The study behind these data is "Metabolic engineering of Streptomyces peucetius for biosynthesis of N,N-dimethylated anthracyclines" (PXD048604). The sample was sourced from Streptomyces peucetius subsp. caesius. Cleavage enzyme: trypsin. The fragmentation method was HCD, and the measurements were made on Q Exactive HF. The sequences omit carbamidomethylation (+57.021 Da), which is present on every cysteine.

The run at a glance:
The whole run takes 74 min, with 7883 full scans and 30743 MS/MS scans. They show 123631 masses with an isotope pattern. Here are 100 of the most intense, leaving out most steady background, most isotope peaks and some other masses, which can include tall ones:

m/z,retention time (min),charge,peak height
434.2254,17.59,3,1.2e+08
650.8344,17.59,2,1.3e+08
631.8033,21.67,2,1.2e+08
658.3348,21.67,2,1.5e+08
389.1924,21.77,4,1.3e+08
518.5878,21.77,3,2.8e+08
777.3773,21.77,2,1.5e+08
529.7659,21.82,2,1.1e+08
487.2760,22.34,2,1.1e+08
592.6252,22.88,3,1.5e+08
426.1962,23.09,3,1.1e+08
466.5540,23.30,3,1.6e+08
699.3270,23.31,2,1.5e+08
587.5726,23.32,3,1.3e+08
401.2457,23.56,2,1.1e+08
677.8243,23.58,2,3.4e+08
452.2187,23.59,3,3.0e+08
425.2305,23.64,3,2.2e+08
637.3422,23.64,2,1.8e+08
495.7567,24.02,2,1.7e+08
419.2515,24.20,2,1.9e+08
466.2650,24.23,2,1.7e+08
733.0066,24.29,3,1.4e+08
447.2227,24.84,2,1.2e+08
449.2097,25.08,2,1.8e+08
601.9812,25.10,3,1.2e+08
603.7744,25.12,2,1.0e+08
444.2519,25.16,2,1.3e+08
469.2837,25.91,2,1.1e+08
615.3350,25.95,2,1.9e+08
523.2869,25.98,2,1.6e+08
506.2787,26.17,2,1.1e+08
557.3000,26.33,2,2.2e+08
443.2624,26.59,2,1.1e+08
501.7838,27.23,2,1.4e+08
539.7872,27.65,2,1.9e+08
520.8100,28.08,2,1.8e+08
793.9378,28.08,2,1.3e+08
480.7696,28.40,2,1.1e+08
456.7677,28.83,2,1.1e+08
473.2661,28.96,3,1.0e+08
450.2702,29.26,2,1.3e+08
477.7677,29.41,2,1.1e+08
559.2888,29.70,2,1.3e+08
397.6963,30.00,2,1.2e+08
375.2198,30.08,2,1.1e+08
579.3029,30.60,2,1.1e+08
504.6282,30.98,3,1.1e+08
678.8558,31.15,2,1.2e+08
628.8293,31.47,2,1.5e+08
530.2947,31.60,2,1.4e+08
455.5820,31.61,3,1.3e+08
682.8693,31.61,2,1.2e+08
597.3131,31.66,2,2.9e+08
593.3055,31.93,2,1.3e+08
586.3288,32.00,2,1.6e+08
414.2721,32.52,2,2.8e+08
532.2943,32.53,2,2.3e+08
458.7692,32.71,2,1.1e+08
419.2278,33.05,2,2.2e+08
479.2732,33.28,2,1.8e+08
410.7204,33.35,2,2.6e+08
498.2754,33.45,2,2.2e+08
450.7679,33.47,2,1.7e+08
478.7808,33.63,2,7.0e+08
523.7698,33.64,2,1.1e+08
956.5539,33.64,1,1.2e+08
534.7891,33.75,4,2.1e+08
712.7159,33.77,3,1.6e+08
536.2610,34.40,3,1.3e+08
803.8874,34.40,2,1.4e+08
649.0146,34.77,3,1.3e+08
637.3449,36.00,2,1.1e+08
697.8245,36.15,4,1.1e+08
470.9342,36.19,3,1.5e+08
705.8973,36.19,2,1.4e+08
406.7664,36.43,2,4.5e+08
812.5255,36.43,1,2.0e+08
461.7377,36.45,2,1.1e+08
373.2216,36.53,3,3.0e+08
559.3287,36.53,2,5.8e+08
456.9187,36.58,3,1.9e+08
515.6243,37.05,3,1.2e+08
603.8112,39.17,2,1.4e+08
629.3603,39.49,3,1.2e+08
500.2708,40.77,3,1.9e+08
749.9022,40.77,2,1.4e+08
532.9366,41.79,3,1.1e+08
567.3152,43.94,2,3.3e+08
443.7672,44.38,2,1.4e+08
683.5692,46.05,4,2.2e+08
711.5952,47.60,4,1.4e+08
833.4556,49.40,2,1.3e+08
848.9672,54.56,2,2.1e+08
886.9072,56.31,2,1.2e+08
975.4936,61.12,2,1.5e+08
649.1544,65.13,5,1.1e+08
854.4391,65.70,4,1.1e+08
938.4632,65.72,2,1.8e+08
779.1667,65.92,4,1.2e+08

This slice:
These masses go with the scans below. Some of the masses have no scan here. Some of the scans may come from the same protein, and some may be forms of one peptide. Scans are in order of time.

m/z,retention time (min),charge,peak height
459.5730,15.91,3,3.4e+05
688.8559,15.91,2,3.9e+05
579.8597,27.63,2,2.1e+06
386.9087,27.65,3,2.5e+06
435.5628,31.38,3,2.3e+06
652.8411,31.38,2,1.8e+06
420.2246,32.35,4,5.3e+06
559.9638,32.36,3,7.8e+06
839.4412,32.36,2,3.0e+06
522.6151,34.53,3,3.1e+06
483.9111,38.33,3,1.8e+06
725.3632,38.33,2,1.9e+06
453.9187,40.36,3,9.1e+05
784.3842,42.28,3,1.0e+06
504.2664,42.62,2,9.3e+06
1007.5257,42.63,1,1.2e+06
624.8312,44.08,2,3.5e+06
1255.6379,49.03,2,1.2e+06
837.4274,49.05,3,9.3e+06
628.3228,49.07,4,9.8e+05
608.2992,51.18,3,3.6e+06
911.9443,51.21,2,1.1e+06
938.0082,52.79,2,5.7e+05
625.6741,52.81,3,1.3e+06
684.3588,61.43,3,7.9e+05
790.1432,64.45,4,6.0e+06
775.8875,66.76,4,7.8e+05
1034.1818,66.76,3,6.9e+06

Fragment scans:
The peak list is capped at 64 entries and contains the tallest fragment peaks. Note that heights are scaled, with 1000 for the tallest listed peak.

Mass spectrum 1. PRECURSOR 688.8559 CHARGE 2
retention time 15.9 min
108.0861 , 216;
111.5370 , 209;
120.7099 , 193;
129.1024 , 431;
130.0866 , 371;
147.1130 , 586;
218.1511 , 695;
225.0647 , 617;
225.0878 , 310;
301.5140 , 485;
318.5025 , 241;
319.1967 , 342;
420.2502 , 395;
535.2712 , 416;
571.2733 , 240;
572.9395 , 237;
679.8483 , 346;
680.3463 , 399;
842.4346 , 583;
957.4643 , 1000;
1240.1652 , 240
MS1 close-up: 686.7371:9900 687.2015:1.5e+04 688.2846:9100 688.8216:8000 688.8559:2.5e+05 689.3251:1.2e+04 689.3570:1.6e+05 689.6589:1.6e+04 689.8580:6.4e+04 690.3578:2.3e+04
Ion assignments: 129.1024 (y1-H2O), 130.0866 (y1-NH3), 147.1130 (y1), 218.1511 (y2), 319.1967 (y3), 420.2502 (y4), 535.2712 (y5), 571.2733 (b10-H2O++), 679.8483 (prec-H2O++), 680.3463 (prec-NH3++), 842.4346 (b7), 957.4643 (b8)
Call: RAEKELDDTTAK
Match probability: 90%
Other possibilities: n/a
Protein: Ribosome-recycling factor (frr, A0ABY6IET0)

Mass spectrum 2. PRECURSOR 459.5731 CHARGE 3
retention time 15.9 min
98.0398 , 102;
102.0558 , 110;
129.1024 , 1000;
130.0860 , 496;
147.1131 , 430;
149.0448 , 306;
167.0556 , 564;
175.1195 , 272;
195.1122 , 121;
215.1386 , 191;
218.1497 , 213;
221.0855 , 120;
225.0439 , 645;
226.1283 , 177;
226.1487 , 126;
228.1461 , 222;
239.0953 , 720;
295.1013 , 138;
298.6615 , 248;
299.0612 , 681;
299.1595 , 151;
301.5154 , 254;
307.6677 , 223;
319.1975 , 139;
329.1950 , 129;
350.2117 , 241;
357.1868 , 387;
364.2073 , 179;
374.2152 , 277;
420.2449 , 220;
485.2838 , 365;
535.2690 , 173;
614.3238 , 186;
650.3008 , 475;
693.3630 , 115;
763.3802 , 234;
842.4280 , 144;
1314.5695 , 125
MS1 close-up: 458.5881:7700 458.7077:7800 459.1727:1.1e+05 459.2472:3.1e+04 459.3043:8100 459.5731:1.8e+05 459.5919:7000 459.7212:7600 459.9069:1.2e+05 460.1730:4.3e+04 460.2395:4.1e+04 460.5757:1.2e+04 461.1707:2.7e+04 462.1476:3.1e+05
The same neutral mass as scan 1, in a different charge state and at about the same time. The peaks in common include that scan's b7, y1, y2, y3, y4 and y5.
Ion assignments: 102.0558 (imm. E), 129.1024 (y1-H2O), 130.0860 (y1-NH3), 147.1131 (y1), 218.1497 (y2), 228.1461 (b2), 298.6615 (b5-H2O++), 307.6677 (b5++), 319.1975 (y3), 329.1950 (a3), 357.1868 (b3), 364.2073 (b6++), 420.2449 (y4), 485.2838 (b4), 535.2690 (y5), 614.3238 (b5), 650.3008 (y6), 763.3802 (y7), 842.4280 (b7)
Call: RAEKELDDTTAK
Match probability: 99%
Other possibilities: n/a
Protein: Ribosome-recycling factor (frr, A0ABY6IET0)

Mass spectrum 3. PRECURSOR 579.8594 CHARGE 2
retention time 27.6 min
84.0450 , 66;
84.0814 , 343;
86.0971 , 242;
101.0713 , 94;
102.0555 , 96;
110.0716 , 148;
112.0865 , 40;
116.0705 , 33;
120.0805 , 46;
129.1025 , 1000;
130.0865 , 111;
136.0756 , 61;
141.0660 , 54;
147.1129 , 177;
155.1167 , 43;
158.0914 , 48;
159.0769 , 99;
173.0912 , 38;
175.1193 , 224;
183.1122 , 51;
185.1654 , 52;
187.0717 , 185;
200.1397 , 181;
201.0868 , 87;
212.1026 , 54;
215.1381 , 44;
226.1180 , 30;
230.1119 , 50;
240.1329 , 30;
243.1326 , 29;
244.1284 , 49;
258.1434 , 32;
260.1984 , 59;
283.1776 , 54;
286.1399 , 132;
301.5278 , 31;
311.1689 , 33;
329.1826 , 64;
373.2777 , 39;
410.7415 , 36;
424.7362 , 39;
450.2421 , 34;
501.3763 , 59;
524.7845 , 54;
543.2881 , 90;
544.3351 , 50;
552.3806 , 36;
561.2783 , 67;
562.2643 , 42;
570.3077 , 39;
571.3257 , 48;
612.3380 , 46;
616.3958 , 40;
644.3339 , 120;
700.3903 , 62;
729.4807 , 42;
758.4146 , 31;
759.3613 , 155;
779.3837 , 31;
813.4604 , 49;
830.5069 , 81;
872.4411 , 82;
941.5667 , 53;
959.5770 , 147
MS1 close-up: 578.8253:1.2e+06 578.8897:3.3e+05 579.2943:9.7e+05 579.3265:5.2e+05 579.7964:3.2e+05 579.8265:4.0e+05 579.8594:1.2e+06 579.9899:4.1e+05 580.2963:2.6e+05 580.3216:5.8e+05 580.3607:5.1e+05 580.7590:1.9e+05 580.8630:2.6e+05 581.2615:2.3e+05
Ion assignments: 84.0450 (imm. E-H2O), 84.0814 (imm. K-NH3), 86.0971 (imm. L/I), 102.0555 (imm. E), 129.1025 (y1-H2O), 130.0865 (y1-NH3), 147.1129 (y1), 183.1122 (b2-NH3), 200.1397 (b2), 260.1984 (y2), 311.1689 (b3-H2O), 329.1826 (b3), 373.2777 (y3), 501.3763 (y4), 544.3351 (y9++), 616.3958 (y5), 729.4807 (y6), 941.5667 (y8-H2O), 959.5770 (y8)
Call: AKETIDKLIK
Match probability: 99%
Other possibilities: n/a
Protein: Ribosome-recycling factor (frr, A0ABY6IET0)

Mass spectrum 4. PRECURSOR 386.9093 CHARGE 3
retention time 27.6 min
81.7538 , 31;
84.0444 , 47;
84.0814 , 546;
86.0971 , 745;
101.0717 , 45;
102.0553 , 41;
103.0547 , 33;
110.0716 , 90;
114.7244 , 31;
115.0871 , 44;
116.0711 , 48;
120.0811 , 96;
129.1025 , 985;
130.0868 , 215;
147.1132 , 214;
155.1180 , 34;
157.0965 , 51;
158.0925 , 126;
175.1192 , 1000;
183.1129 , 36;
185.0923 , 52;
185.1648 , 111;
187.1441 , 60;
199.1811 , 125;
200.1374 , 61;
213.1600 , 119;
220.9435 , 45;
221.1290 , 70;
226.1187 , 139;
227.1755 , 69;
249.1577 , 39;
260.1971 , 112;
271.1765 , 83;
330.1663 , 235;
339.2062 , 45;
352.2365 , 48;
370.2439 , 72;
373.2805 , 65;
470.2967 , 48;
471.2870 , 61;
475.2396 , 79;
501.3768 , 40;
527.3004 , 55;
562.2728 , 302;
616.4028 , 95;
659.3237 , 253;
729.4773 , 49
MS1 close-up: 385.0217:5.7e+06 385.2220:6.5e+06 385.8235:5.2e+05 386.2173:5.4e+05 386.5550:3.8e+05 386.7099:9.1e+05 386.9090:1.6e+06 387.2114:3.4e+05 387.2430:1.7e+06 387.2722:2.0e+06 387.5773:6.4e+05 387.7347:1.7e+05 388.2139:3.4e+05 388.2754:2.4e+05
The same neutral mass as scan 3, at another charge and at about the same time. Shared peaks include scan 3's b2, y1, y2, y3, y4 and y5.
Ion assignments: 84.0444 (imm. E-H2O), 84.0814 (imm. K-NH3), 86.0971 (imm. L/I), 102.0553 (imm. E), 129.1025 (y1-H2O), 130.0868 (y1-NH3), 147.1132 (y1), 183.1129 (b2-NH3), 187.1441 (y3++), 200.1374 (b2), 260.1971 (y2), 330.1663 (internal TID), 373.2805 (y3), 470.2967 (internal IDKL), 471.2870 (y8-H2O++), 501.3768 (y4), 616.4028 (y5)
Call: AKETIDKLIK
Match probability: 99%
Other possibilities: n/a
Protein: Ribosome-recycling factor (frr, A0ABY6IET0)

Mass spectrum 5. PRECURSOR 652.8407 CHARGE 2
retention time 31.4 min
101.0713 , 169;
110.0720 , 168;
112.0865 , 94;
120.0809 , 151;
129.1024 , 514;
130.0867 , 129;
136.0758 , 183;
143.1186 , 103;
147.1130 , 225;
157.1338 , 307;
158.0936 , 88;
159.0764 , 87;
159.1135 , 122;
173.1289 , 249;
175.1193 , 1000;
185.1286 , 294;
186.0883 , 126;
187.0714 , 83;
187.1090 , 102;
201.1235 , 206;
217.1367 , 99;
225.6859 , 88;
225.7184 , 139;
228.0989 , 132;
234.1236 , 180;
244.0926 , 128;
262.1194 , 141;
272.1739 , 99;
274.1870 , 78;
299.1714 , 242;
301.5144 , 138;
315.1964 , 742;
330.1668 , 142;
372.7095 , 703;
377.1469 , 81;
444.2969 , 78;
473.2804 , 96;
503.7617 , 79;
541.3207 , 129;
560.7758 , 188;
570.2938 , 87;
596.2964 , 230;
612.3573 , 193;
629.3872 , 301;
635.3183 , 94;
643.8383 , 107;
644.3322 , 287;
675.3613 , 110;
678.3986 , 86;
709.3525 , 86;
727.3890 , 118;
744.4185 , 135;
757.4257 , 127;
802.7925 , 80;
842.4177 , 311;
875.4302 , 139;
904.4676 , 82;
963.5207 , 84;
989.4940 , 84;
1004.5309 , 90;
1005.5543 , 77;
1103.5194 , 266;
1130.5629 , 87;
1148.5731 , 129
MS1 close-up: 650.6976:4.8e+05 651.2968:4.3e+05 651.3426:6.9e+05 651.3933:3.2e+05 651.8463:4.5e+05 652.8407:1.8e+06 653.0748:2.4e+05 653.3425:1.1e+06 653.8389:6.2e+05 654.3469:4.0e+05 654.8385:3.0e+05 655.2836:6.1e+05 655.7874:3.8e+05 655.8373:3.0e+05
Ion assignments: 112.0865 (imm. R-NH3), 120.0809 (imm. F), 157.1338 (a2), 158.0936 (y1-NH3), 159.0764 (internal DA-CO), 175.1193 (y1), 185.1286 (b2), 186.0883 (internal AN), 187.0714 (internal DA), 234.1236 (internal NF-CO), 262.1194 (internal NF), 299.1714 (b3), 315.1964 (y5++), 372.7095 (y6++), 377.1469 (internal NFD), 503.7617 (y8++), 541.3207 (y4-NH3), 560.7758 (y9++), 596.2964 (y10++), 612.3573 (y5-NH3), 629.3872 (y5), 643.8383 (prec-H2O++), 644.3322 (prec-NH3++), 727.3890 (y6-NH3), 744.4185 (y6), 842.4177 (y7-NH3), 989.4940 (y8-NH3), 1103.5194 (y9-NH3), 1130.5629 (b10)
Call: LANFDDANLRR
Match probability: 99%
Other possibilities: n/a
Protein: Probable cell division protein WhiA (whiA, A0ABY6I3F5)

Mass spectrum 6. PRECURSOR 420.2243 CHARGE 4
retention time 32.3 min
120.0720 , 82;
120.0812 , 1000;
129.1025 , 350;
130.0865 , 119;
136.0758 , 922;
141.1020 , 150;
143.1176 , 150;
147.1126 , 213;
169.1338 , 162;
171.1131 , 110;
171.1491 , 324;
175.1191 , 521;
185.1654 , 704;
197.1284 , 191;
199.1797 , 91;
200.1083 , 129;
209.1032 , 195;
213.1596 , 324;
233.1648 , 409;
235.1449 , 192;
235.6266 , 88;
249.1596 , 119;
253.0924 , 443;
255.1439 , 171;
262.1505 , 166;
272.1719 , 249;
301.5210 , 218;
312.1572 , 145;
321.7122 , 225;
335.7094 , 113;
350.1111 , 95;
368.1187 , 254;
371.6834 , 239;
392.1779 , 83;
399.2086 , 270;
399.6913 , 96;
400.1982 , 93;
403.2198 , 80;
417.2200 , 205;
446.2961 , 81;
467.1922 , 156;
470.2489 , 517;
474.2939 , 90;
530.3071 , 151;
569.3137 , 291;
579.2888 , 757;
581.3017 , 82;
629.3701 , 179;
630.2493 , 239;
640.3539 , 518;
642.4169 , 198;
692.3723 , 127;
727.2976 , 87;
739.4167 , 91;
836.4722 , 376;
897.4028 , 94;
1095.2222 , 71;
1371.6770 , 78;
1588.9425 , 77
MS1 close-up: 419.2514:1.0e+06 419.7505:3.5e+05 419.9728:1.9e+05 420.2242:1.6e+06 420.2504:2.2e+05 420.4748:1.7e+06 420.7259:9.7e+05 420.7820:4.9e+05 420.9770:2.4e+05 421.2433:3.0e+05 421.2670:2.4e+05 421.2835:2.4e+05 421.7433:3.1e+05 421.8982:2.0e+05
Ion assignments: 136.0758 (imm. Y), 175.1191 (y1), 185.1654 (a2), 200.1083 (y3++), 213.1596 (b2), 235.6266 (y4++), 262.1505 (y2), 312.1572 (internal DPV), 368.1187 (internal DHD), 399.2086 (y3), 470.2489 (y4), 569.3137 (y5), 640.3539 (y6), 739.4167 (y7), 836.4722 (y8)
Call: VLYVDHDPVAVAHSR
Match probability: 99%
Other possibilities: n/a
Protein: SAM-dependent methyltransferase (OGH68_33730, A0ABY6IJR4)

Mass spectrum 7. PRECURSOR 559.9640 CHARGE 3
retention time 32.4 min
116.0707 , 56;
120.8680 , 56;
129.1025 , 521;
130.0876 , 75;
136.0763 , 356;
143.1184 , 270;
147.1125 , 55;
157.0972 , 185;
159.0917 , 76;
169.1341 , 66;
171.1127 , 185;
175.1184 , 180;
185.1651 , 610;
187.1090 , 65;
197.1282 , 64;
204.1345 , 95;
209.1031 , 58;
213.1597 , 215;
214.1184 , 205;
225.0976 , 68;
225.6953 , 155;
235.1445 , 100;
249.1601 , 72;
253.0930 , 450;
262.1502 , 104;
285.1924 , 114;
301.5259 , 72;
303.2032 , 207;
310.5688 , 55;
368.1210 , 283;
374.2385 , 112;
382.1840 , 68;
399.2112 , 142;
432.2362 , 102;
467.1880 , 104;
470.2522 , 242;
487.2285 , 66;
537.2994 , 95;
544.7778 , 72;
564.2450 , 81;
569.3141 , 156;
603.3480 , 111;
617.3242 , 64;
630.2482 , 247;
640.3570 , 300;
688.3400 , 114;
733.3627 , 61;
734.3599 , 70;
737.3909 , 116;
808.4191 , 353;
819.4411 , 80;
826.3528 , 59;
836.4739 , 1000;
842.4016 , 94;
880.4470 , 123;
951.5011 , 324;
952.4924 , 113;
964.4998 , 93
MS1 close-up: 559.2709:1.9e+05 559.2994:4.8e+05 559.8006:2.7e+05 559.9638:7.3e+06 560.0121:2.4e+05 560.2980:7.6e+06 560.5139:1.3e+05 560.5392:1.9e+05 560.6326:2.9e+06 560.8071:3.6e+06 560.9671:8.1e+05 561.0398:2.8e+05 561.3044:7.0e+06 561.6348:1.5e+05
Same neutral mass as scan 6, in a different charge state and at about the same time. The peaks in common include scan 6's b2, y1, y2, y3, y4, y5, y6 and y8.
Ion assignments: 136.0763 (imm. Y), 143.1184 (internal VA-CO), 169.1341 (internal PV-CO), 171.1127 (internal VA), 175.1184 (y1), 185.1651 (a2), 197.1282 (internal PV), 209.1031 (internal AH), 213.1597 (b2), 225.0976 (internal HS), 253.0930 (internal DH), 262.1502 (y2), 368.1210 (internal DHD), 382.1840 (y3-NH3), 399.2112 (y3), 467.1880 (internal VDHD), 470.2522 (y4), 544.7778 (y10++), 569.3141 (y5), 640.3570 (y6), 733.3627 (y13++), 819.4411 (y8-NH3), 836.4739 (y8), 842.4016 (b7), 951.5011 (y9)
Call: VLYVDHDPVAVAHSR
Match probability: 99%
Other possibilities: n/a
Protein: SAM-dependent methyltransferase (OGH68_33730, A0ABY6IJR4)

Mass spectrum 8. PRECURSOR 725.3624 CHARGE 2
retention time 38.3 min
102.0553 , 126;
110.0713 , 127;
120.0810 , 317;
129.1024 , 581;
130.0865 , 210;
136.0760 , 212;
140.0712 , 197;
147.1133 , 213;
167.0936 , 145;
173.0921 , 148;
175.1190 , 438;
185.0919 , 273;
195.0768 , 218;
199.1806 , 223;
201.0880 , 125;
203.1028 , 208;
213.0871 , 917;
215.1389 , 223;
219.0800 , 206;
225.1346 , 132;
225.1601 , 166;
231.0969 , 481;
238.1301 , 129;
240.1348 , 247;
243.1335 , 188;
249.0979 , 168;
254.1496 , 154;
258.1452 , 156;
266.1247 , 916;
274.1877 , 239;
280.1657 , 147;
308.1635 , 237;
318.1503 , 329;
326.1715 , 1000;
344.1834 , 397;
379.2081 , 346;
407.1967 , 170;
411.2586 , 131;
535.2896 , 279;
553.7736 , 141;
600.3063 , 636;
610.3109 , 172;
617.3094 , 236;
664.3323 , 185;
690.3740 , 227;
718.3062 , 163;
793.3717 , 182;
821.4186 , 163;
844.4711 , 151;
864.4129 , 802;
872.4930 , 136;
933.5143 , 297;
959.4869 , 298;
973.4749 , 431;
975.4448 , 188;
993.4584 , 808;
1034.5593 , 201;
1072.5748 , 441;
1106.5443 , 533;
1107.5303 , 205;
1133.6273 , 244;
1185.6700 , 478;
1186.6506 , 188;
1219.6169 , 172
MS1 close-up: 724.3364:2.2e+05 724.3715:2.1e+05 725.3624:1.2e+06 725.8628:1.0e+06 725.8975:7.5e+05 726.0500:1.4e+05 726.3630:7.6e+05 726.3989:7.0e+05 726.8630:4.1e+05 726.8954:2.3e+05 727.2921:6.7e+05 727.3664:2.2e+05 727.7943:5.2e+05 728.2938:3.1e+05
Ion assignments: 102.0553 (a1), 129.1024 (y1-H2O), 130.0865 (y1-NH3), 147.1133 (y1), 203.1028 (a2), 213.0871 (b2-H2O), 231.0969 (b2), 258.1452 (y2-H2O), 326.1715 (b3-H2O), 344.1834 (b3), 407.1967 (y3), 535.2896 (y4), 553.7736 (y9++), 610.3109 (y10++), 664.3323 (y5), 793.3717 (y6), 864.4129 (y7), 975.4448 (y8-H2O), 993.4584 (y8), 1106.5443 (y9), 1219.6169 (y10)
Call: ETLLEAEEKMEK
Match probability: 99%
Other possibilities: n/a
Protein: Ribosome-recycling factor (frr, A0ABY6IET0)

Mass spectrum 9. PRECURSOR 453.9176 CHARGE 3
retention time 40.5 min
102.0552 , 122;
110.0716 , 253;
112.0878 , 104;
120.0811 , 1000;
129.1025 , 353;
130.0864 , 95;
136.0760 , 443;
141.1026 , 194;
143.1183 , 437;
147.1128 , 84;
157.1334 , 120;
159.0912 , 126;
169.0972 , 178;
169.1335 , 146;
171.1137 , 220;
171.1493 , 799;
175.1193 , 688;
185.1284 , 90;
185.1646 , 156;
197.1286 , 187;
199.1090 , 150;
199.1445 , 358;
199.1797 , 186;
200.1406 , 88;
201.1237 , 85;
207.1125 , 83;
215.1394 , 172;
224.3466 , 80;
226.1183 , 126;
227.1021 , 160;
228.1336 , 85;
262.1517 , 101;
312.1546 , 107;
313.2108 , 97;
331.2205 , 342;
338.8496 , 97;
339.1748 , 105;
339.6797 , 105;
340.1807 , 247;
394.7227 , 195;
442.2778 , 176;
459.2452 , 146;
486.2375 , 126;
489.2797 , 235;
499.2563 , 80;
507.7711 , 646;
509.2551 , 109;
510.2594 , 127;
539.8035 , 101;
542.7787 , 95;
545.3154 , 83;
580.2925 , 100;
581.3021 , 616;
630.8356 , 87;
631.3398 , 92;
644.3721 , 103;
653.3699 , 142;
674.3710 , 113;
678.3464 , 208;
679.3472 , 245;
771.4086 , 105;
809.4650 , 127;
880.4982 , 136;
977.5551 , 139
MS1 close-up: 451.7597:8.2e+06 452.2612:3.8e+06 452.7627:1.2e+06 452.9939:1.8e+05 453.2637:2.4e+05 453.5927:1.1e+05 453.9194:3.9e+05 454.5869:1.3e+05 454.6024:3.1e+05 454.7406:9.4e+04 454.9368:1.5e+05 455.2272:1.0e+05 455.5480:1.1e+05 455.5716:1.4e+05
Ion assignments: 102.0552 (imm. E), 112.0878 (imm. R-NH3), 120.0811 (imm. F), 171.1493 (a2), 175.1193 (y1), 199.1445 (b2), 313.2108 (y2-H2O), 331.2205 (y2), 338.8496 (y8+++), 394.7227 (y6++), 459.2452 (y7++), 499.2563 (y8-NH3++), 507.7711 (y8++), 581.3021 (y9++), 630.8356 (y10++), 631.3398 (y10++ iso1), 771.4086 (y6-NH3)
Call: VVFPELTQDRR
Match probability: 95%
Other possibilities: n/a
Protein: Ribosome-recycling factor (frr, A0ABY6IET0)
Another precursor seems to contribute: VAITPAGVHELVR [z=3] - 171.1137 (b2), 653.3699 (y5), 809.4650 (y7), 880.4982 (y8), 977.5551 (y9)

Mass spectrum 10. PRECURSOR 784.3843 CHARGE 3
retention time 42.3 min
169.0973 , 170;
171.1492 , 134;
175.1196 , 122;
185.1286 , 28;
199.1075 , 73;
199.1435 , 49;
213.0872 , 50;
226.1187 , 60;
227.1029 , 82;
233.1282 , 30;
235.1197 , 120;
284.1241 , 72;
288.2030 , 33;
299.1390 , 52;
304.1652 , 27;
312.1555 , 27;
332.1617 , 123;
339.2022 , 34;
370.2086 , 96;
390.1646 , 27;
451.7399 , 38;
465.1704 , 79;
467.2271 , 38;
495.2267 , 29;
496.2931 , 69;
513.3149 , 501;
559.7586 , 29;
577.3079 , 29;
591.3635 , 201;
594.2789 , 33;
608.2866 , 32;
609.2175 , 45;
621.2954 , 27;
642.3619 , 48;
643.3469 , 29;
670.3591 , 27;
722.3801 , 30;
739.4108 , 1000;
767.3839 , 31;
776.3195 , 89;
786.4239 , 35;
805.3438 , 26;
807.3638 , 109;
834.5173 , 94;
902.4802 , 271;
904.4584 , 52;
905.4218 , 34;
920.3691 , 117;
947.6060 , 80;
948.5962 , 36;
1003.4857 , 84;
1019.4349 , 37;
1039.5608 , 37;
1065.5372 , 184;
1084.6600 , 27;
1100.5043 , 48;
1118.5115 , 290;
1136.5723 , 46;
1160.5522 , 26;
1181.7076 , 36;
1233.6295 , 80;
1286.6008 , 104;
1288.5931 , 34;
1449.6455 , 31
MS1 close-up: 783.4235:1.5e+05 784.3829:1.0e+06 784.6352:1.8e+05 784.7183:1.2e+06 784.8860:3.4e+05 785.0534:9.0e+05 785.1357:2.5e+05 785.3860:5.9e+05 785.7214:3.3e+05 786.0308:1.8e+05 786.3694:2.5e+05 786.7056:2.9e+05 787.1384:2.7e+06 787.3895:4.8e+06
Ion assignments: 169.0973 (internal PA), 171.1492 (a2), 175.1196 (y1), 199.1075 (internal PE-CO), 199.1435 (b2), 213.0872 (internal DP), 226.1187 (internal PQ), 227.1029 (internal PE), 235.1197 (internal PH), 284.1241 (internal DPA), 288.2030 (y2), 312.1555 (internal DPV), 332.1617 (internal PAY), 339.2022 (internal PQI), 370.2086 (y6++), 390.1646 (internal YPE), 451.7399 (y7++), 465.1704 (internal PHDD), 495.2267 (internal PAYY), 496.2931 (y4-NH3), 513.3149 (y4), 559.7586 (b11++), 577.3079 (b6), 608.2866 (b12++), 642.3619 (y5), 722.3801 (y6-NH3), 739.4108 (y6), 807.3638 (b8), 902.4802 (y7), 1003.4857 (b10), 1065.5372 (y8), 1100.5043 (b11-H2O), 1118.5115 (b11), 1136.5723 (y9), 1233.6295 (y10), 1286.6008 (b13)
Call: VVGSPHDDPVDPAYYPEPQIR
Match probability: 99%
Other possibilities: n/a
Protein: Prolyl oligopeptidase family serine peptidase (OGH68_31225, A0ABY6IEQ6)
Another precursor seems to contribute: IASDPHLGKLTFIR [z=2] - 185.1286 (b2), 621.2954 (b6), 834.5173 (y7), 947.6060 (y8), 1084.6600 (y9)

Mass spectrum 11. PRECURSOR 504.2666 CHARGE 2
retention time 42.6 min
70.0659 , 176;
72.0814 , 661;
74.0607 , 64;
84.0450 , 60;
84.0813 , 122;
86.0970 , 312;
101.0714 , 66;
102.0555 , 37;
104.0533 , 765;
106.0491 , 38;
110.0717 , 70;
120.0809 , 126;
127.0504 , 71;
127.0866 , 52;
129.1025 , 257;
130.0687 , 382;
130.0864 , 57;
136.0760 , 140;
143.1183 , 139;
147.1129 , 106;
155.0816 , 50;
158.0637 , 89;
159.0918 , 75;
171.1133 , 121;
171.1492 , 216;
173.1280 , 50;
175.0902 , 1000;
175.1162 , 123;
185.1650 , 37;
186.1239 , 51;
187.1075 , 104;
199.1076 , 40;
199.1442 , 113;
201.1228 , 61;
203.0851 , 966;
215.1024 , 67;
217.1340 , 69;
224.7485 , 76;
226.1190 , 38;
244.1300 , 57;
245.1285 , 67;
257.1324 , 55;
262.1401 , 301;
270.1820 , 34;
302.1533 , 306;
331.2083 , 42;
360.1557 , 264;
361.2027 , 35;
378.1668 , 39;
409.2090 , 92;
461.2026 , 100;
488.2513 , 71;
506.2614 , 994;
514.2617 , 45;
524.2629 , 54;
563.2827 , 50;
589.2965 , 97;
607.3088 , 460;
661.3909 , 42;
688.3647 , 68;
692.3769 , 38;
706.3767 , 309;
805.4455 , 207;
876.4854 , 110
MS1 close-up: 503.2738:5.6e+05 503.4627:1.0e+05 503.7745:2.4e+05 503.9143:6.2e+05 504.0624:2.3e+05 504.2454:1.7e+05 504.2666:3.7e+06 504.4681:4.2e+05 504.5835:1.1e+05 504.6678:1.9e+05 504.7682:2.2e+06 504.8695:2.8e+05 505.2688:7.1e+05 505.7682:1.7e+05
Ion assignments: 70.0659 (imm. P), 72.0814 (imm. V), 74.0607 (imm. T), 84.0813 (imm. K-NH3), 104.0533 (imm. M), 120.0809 (imm. F), 129.1025 (y1-H2O), 130.0864 (y1-NH3), 143.1183 (internal AV-CO), 147.1129 (y1), 171.1133 (internal AV), 171.1492 (internal VV-CO), 173.1280 (internal VT-CO), 175.0902 (a2), 199.1076 (internal TP), 199.1442 (internal VV), 201.1228 (internal VT), 203.0851 (b2), 217.1340 (internal PF-CO), 244.1300 (y2-H2O), 245.1285 (internal PF), 262.1401 (y2), 270.1820 (internal AVV), 302.1533 (b3), 360.1557 (internal PFD), 409.2090 (y3), 461.2026 (internal TPFD), 488.2513 (y4-H2O), 506.2614 (y4), 589.2965 (y5-H2O), 607.3088 (y5), 688.3647 (y6-H2O), 706.3767 (y6), 805.4455 (y7), 876.4854 (y8)
Call: MAVVTPFDK
Match probability: 99%
Other possibilities: n/a
Protein: Ribosome-recycling factor (frr, A0ABY6IET0)

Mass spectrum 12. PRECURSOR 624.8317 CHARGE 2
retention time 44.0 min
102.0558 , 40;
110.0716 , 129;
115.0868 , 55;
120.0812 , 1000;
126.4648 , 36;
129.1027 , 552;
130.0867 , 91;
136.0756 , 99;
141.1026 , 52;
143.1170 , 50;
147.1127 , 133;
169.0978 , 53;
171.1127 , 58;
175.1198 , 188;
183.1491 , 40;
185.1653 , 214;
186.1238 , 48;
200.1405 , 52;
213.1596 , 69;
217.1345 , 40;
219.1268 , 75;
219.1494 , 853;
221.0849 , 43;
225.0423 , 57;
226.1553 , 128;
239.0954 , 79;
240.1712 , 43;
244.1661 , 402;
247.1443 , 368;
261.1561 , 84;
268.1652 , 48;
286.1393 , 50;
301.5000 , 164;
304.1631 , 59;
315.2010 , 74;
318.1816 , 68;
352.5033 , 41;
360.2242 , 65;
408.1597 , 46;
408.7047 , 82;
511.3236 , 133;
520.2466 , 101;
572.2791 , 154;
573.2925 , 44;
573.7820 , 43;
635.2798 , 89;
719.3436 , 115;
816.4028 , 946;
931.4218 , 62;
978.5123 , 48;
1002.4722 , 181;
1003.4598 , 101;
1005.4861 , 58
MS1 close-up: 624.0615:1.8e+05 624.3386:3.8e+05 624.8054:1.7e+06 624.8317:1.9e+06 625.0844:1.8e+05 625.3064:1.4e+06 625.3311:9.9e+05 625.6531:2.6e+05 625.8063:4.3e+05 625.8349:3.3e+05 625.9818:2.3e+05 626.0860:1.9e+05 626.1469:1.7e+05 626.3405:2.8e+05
Ion assignments: 102.0558 (imm. E), 120.0812 (imm. F), 129.1027 (y1-H2O), 130.0867 (y1-NH3), 147.1127 (y1), 200.1405 (b2), 226.1553 (y2-H2O), 244.1661 (y2), 268.1652 (internal PGL), 408.1597 (internal MEF), 511.3236 (y5), 1005.4861 (b9)
Call: KAMEFMPGLPK
Match probability: 90%
Other possibilities: n/a
Protein: SAM-dependent methyltransferase (OGH68_33730, A0ABY6IJR4)
Another precursor seems to contribute: FVADPFGGPGER [z=2] - 175.1198 (y1), 247.1443 (b2), 304.1631 (y2), 318.1816 (b3), 572.2791 (y6), 719.3436 (y7), 816.4028 (y8), 931.4218 (y9)

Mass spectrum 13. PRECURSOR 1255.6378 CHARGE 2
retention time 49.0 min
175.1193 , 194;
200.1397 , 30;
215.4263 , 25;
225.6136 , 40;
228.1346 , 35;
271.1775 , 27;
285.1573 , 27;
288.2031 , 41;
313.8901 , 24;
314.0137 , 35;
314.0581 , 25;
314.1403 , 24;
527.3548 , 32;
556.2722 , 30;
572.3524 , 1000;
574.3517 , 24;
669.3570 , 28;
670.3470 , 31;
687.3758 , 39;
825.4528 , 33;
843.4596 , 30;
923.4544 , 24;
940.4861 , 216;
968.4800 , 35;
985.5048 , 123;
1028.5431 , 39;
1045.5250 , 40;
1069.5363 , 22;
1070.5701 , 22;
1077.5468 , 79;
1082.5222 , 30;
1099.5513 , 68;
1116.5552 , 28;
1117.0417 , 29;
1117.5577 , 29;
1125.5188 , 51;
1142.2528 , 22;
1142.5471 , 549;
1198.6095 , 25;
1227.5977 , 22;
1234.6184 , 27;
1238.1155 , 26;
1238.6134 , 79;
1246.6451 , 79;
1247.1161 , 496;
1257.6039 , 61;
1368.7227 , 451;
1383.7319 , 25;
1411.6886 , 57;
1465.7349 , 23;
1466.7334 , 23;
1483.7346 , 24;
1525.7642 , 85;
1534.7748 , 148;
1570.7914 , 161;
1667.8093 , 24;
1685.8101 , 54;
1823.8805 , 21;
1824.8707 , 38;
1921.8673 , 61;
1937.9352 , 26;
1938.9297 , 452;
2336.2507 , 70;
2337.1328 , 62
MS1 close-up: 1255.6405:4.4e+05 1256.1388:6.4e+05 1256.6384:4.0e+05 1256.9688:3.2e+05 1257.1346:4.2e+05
Ion assignments: 175.1193 (y1), 200.1397 (a2), 228.1346 (b2), 271.1775 (y2-NH3), 285.1573 (internal GNI), 288.2031 (y2), 556.2722 (b5), 572.3524 (y5), 669.3570 (b6), 670.3470 (y6-NH3), 687.3758 (y6), 825.4528 (b7), 923.4544 (b8-NH3), 940.4861 (b8), 968.4800 (y9-NH3), 985.5048 (y9), 1077.5468 (y20++), 1082.5222 (y10-NH3), 1099.5513 (y10), 1125.5188 (b10-NH3), 1142.5471 (b10), 1198.6095 (y11), 1238.6134 (b11-NH3), 1247.1161 (prec-NH3++), 1368.7227 (y13), 1465.7349 (y14-H2O), 1466.7334 (y14-NH3), 1483.7346 (y14), 1525.7642 (b14), 1570.7914 (y15), 1667.8093 (y16-H2O), 1685.8101 (y16), 1823.8805 (b17), 1824.8707 (y17-NH3), 1921.8673 (b18-NH3), 1938.9297 (b18)
Call: NIEQAIRDSDLGVNPSNDGNIIR
Match probability: 99%
Other possibilities: n/a
Protein: Ribosome-recycling factor (frr, A0ABY6IET0)

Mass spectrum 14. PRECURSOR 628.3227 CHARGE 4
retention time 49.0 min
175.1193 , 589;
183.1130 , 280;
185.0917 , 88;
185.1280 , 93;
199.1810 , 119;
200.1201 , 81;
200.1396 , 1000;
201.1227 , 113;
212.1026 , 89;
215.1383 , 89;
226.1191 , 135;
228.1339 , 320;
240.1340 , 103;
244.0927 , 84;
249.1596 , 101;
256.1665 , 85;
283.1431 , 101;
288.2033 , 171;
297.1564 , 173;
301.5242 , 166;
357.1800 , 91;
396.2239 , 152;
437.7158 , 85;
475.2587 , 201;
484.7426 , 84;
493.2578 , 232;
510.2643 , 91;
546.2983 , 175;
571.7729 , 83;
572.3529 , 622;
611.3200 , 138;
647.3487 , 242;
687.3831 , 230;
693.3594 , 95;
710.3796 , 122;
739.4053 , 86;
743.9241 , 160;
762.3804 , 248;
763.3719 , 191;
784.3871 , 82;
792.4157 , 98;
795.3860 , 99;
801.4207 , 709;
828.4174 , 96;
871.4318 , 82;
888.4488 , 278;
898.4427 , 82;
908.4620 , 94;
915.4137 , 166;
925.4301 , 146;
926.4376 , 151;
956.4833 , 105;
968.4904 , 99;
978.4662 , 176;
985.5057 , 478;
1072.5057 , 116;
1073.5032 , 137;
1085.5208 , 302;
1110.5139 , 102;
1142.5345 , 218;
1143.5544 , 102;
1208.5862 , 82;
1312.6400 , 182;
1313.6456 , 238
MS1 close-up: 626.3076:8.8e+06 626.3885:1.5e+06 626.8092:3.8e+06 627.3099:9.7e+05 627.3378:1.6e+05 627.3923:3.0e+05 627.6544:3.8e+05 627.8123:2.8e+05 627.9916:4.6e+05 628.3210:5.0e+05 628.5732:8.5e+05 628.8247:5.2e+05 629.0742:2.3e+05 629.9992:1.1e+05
The same neutral mass as scan 13, in a different charge state and at about the same time. Recurring here: that scan's b2, b10, y1, y2, y5, y6 and y9.
Ion assignments: 175.1193 (y1), 185.0917 (internal PS), 185.1280 (internal AI), 200.1396 (a2), 212.1026 (internal NP), 228.1339 (b2), 288.2033 (y2), 357.1800 (b3), 484.7426 (y9-NH3++), 493.2578 (y9++), 571.7729 (b10++), 572.3529 (y5), 687.3831 (y6), 763.3719 (b14++), 784.3871 (y7-NH3), 801.4207 (y7), 871.4318 (y8-NH3), 888.4488 (y8), 968.4904 (y9-NH3), 985.5057 (y9), 1142.5345 (b10), 1312.6400 (b12), 1313.6456 (b12 iso1)
Call: NIEQAIRDSDLGVNPSNDGNIIR
Match probability: 99%
Other possibilities: n/a
Protein: Ribosome-recycling factor (frr, A0ABY6IET0)

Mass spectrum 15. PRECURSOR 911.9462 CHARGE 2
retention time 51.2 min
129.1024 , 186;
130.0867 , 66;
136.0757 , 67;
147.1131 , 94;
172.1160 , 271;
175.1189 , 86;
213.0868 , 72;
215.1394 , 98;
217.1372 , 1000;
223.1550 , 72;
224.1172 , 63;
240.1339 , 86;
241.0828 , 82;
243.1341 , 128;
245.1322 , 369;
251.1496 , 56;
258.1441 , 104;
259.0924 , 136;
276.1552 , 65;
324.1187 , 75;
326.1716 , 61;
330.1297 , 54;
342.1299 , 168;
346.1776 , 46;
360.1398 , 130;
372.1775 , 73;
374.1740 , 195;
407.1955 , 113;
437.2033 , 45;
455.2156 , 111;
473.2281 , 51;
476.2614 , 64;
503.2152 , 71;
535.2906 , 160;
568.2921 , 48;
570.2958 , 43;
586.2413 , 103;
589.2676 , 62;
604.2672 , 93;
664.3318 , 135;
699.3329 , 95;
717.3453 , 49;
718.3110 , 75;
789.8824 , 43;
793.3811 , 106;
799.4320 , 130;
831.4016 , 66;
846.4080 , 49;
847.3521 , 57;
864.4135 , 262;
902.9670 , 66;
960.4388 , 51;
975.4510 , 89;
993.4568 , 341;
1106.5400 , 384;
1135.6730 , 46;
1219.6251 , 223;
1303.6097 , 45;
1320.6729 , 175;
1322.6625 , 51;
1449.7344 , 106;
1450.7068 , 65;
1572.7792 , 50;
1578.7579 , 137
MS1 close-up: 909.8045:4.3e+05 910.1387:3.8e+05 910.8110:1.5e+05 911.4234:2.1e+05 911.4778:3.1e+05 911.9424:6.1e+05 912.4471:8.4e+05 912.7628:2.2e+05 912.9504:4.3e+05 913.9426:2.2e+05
Compared with scan 8, this peptide measures about 373.17 Da heavier. Shared peaks include that scan's y3, y4, y5, y6, y7, y8, y9 and y10. Moved by the same mass: that scan's b2 to 604.2672 (b5 here), b3 to 717.3453 (b6 here).
Ion assignments: 129.1024 (y1-H2O), 130.0867 (y1-NH3), 147.1131 (y1), 215.1394 (internal TL), 217.1372 (a2), 241.0828 (internal EE-H2O), 243.1341 (internal IE), 245.1322 (b2), 258.1441 (y2-H2O), 259.0924 (internal EE), 276.1552 (y2), 330.1297 (internal EAE), 342.1299 (internal EET-H2O), 346.1776 (a3), 360.1398 (internal EET), 372.1775 (internal IEE), 374.1740 (b3), 407.1955 (y3), 473.2281 (internal IEET), 503.2152 (b4), 535.2906 (y4), 604.2672 (b5), 664.3318 (y5), 699.3329 (b6-H2O), 717.3453 (b6), 789.8824 (y13++), 793.3811 (y6), 864.4135 (y7), 975.4510 (y8-H2O), 993.4568 (y8), 1106.5400 (y9), 1219.6251 (y10), 1320.6729 (y11), 1578.7579 (y13)
Call: MIEETLLEAEEKMEK
Match probability: 99%
Other possibilities: n/a
Protein: Ribosome-recycling factor (frr, A0ABY6IET0)

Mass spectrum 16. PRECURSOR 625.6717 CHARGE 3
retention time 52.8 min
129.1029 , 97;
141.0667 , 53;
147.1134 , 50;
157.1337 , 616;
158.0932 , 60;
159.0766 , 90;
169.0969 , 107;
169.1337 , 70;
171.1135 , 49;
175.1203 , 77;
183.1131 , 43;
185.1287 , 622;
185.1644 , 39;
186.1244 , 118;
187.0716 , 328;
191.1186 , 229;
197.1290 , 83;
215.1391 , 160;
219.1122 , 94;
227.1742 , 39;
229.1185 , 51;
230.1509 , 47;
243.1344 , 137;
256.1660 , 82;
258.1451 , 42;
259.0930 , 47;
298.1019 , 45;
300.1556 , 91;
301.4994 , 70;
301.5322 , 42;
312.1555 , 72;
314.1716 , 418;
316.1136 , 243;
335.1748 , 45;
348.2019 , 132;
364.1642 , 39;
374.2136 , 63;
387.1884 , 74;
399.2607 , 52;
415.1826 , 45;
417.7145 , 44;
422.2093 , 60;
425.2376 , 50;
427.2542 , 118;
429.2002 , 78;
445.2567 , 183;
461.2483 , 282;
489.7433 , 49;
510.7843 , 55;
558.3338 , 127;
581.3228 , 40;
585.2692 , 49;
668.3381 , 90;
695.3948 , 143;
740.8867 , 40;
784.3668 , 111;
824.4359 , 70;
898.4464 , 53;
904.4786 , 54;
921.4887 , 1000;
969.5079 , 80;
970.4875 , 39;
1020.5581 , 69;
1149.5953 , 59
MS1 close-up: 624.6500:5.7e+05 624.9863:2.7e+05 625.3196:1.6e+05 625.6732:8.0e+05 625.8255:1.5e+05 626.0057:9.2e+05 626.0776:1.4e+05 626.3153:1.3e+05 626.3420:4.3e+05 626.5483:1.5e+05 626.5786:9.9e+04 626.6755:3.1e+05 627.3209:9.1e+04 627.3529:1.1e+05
Ion assignments: 157.1337 (a2), 158.0932 (y1-NH3), 159.0766 (internal AD-CO), 169.1337 (internal VP-CO), 175.1203 (y1), 185.1287 (b2), 187.0716 (internal AD), 197.1290 (internal VP), 215.1391 (internal LE-CO), 227.1742 (internal IL), 229.1185 (internal EV), 243.1344 (internal LE), 256.1660 (internal LAA), 298.1019 (internal ADE-H2O), 300.1556 (internal LAD), 314.1716 (b3), 316.1136 (internal ADE), 348.2019 (y7++), 364.1642 (internal PEH), 374.2136 (y4), 399.2607 (a4), 415.1826 (internal ADEV), 427.2542 (b4), 429.2002 (internal LADE), 445.2567 (y5), 461.2483 (y9++), 510.7843 (y10++), 558.3338 (y6), 668.3381 (y13++), 695.3948 (y7), 824.4359 (y8), 921.4887 (y9), 1020.5581 (y10), 1149.5953 (y11)
Call: ALEILADEVPEHLAAAGR
Match probability: 85%
Other possibilities: something else - 15%

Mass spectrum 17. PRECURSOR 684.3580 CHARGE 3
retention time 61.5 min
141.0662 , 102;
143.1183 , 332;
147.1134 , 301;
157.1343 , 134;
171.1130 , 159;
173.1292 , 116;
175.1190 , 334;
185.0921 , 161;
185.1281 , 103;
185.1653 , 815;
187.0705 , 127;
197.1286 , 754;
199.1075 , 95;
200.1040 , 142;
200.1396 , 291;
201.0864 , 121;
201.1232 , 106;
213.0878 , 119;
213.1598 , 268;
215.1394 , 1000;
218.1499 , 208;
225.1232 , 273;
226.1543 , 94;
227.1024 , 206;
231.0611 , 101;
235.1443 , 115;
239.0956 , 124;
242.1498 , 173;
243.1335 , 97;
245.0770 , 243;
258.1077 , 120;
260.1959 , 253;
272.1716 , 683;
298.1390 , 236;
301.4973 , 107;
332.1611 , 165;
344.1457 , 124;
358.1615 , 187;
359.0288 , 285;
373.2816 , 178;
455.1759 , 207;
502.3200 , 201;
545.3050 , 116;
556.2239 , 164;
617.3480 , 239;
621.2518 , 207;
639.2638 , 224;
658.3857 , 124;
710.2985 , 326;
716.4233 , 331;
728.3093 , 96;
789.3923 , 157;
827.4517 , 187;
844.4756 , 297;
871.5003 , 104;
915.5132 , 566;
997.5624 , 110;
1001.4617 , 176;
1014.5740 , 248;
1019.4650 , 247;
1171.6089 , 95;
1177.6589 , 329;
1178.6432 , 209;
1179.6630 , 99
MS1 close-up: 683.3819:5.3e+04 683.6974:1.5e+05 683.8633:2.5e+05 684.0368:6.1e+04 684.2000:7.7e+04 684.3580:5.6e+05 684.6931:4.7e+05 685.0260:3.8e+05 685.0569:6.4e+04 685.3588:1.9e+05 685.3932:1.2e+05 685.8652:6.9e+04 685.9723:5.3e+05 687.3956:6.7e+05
Ion assignments: 147.1134 (y1), 215.1394 (a2), 225.1232 (b2-H2O), 243.1335 (b2), 260.1959 (y2), 344.1457 (internal LDD), 358.1615 (b3), 373.2816 (y3), 455.1759 (b4-H2O), 502.3200 (y4), 556.2239 (b5-H2O), 617.3480 (y5), 716.4233 (y6), 728.3093 (b7-H2O), 827.4517 (y7-NH3), 844.4756 (y7), 915.5132 (y8), 997.5624 (y9-NH3), 1014.5740 (y9), 1019.4650 (b9-H2O), 1177.6589 (y10)
Call: ELDDTTAKYVAQVDELLK
Match probability: 99%
Other possibilities: n/a
Protein: Ribosome-recycling factor (frr, A0ABY6IET0)

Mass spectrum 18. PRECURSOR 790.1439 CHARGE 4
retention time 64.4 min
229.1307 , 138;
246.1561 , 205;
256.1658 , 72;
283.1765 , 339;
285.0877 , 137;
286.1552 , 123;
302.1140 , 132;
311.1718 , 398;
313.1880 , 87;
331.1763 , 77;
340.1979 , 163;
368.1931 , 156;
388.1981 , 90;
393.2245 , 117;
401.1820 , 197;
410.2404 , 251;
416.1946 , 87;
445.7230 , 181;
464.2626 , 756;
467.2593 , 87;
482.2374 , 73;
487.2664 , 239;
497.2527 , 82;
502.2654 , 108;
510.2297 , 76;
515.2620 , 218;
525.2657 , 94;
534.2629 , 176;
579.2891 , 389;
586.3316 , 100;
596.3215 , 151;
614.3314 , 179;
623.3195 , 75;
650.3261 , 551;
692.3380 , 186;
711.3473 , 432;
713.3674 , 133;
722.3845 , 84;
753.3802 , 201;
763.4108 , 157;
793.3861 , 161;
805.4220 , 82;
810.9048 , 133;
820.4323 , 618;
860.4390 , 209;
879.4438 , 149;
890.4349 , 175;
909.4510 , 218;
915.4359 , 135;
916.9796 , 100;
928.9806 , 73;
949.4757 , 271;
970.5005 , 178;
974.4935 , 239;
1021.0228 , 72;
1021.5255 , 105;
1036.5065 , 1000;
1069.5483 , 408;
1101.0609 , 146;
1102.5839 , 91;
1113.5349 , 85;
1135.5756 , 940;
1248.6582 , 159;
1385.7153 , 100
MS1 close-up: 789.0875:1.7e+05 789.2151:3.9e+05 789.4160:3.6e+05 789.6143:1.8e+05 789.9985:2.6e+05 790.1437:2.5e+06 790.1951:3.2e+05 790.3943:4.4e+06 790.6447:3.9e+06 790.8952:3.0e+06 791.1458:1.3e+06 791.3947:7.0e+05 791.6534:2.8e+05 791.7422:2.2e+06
Ion assignments: no assignments
Call: unassigned

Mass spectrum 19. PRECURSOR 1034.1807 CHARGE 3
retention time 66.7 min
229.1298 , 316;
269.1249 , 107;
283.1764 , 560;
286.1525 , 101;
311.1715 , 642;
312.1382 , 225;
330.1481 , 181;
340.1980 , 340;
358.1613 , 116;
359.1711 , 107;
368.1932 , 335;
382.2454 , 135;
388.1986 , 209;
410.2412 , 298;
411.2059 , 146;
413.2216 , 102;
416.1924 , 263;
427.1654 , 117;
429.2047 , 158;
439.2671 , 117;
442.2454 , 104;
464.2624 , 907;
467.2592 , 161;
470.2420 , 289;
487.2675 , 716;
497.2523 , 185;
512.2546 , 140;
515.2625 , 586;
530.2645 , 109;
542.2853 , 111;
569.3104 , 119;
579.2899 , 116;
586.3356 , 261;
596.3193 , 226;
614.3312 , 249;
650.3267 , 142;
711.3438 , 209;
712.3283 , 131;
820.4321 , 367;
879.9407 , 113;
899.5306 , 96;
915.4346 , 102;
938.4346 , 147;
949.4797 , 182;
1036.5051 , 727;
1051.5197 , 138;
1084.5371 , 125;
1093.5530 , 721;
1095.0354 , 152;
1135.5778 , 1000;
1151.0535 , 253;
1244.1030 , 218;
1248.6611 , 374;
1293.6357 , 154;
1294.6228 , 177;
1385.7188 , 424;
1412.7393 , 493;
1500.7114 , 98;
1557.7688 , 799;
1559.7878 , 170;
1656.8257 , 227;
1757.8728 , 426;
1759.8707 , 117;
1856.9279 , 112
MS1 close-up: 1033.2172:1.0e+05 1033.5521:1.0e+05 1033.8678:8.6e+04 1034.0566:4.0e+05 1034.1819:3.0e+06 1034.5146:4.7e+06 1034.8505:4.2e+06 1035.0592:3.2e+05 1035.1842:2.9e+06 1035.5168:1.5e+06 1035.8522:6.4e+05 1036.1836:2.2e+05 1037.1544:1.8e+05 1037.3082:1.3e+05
Ion assignments: 229.1298 (y2-NH3), 269.1249 (internal GPGG), 311.1715 (internal PGGV), 312.1382 (internal PMT-H2O), 330.1481 (internal PMT), 359.1711 (b4), 388.1986 (a5), 410.2412 (internal PGGVV), 416.1924 (b5), 442.2454 (internal GVVW), 464.2624 (y4), 487.2675 (a6), 497.2523 (b6-H2O), 515.2625 (b6), 530.2645 (internal PMTVT), 579.2899 (y5), 586.3356 (a7), 596.3193 (b7-H2O), 614.3312 (b7), 650.3267 (y6), 820.4321 (y8), 915.4346 (b9), 949.4797 (y9), 1036.5051 (y10), 1084.5371 (y21-H2O++), 1093.5530 (y21++), 1135.5778 (y11), 1151.0535 (y22++), 1244.1030 (y23++), 1248.6611 (y12), 1293.6357 (y24++), 1385.7188 (y13), 1557.7688 (y15), 1656.8257 (y16), 1757.8728 (y17)
Call: FGPGGVVWDPMTVTVGDHIVSEGLADAFAR
Match probability: 99%
Other possibilities: n/a

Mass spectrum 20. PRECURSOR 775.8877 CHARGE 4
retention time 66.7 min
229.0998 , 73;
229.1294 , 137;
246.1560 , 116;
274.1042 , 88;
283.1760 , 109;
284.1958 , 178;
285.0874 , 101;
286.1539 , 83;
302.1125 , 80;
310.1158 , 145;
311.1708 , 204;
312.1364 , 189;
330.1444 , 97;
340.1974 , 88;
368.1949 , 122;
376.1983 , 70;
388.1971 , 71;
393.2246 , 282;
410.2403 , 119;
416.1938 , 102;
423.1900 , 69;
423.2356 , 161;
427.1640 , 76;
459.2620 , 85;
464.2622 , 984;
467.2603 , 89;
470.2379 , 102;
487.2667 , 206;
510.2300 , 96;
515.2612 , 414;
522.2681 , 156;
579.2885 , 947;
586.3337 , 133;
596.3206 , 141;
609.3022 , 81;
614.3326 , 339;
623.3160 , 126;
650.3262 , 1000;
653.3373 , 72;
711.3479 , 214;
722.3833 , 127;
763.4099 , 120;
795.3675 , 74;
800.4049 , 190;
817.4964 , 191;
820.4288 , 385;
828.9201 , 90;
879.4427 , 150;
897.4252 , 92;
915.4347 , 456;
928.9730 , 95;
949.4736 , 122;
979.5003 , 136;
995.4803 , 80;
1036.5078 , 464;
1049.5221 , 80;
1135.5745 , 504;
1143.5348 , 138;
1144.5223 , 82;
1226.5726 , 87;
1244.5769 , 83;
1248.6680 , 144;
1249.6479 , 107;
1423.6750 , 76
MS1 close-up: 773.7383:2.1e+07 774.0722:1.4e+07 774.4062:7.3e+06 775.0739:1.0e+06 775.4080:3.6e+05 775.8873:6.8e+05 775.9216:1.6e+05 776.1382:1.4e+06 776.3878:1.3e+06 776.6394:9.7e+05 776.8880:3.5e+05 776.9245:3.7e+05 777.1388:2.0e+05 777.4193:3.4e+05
The same neutral mass as scan 19, at another charge and at about the same time. Shared peaks include that scan's y4, y5, y6, y8, y9, y10, y11 and y12.
Ion assignments: 229.0998 (internal PM), 229.1294 (y2-NH3), 246.1560 (y2), 274.1042 (internal SEG), 286.1539 (internal VW), 302.1125 (internal WD), 310.1158 (internal GDH), 311.1708 (internal PGGV), 376.1983 (y3-NH3), 388.1971 (a5), 393.2246 (y3), 410.2403 (internal PGGVV), 416.1938 (b5), 464.2622 (y4), 487.2667 (a6), 515.2612 (b6), 579.2885 (y5), 586.3337 (a7), 596.3206 (b7-H2O), 614.3326 (b7), 650.3262 (y6), 653.3373 (y19+++), 763.4099 (y7), 800.4049 (b8), 820.4288 (y8), 828.9201 (y16++), 879.4427 (y17++), 897.4252 (b9-H2O), 915.4347 (b9), 928.9730 (y18++), 949.4736 (y9), 979.5003 (y19++), 1036.5078 (y10), 1135.5745 (y11), 1143.5348 (b11), 1226.5726 (b12-H2O), 1244.5769 (b12), 1248.6680 (y12)
Call: FGPGGVVWDPMTVTVGDHIVSEGLADAFAR
Match probability: 99%
Other possibilities: n/a

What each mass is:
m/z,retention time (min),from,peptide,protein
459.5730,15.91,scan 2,RAEKELDDTTAK,frr
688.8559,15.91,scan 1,RAEKELDDTTAK,frr
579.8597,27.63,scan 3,AKETIDKLIK,frr
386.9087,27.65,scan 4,AKETIDKLIK,frr
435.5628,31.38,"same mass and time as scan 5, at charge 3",LANFDDANLRR,whiA
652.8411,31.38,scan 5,LANFDDANLRR,whiA
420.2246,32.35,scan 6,VLYVDHDPVAVAHSR,SAM-dependent methyltransferase (A0ABY6IJR4)
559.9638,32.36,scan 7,VLYVDHDPVAVAHSR,SAM-dependent methyltransferase (A0ABY6IJR4)
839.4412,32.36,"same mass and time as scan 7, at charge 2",VLYVDHDPVAVAHSR,SAM-dependent methyltransferase (A0ABY6IJR4)
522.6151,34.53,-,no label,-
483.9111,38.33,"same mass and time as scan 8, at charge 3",ETLLEAEEKMEK,frr
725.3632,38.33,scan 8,ETLLEAEEKMEK,frr
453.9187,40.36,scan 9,VVFPELTQDRR,frr
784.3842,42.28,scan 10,VVGSPHDDPVDPAYYPEPQIR,Prolyl oligopeptidase family serine peptidase (A0ABY6IEQ6)
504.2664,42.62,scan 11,MAVVTPFDK,frr
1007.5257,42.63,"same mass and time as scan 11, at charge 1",MAVVTPFDK,frr
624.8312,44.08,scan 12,KAMEFMPGLPK,SAM-dependent methyltransferase (A0ABY6IJR4)
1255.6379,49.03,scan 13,NIEQAIRDSDLGVNPSNDGNIIR,frr
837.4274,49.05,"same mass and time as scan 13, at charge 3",NIEQAIRDSDLGVNPSNDGNIIR,frr
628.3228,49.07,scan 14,NIEQAIRDSDLGVNPSNDGNIIR,frr
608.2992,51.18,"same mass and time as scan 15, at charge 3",MIEETLLEAEEKMEK,frr
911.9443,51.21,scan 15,MIEETLLEAEEKMEK,frr
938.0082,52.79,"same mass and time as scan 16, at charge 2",ALEILADEVPEHLAAAGR,-
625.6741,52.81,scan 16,ALEILADEVPEHLAAAGR,-
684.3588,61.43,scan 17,ELDDTTAKYVAQVDELLK,frr
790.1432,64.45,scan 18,no label,-
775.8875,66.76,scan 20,FGPGGVVWDPMTVTVGDHIVSEGLADAFAR,-
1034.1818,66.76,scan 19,FGPGGVVWDPMTVTVGDHIVSEGLADAFAR,-

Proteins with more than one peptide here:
- Scans 1, 2, 3, 4, 8, 9, 11, 13, 14, 15 and 17: 8 peptides of Ribosome-recycling factor (frr, A0ABY6IET0). These scans cover residues 1-15, 64-72, 77-110, 135-144 and 155-176 of its 185 residues.
- Scans 6, 7 and 12: 2 peptides of SAM-dependent methyltransferase (OGH68_33730, A0ABY6IJR4). These scans cover residues 41-51 and 101-115 of its 269 residues.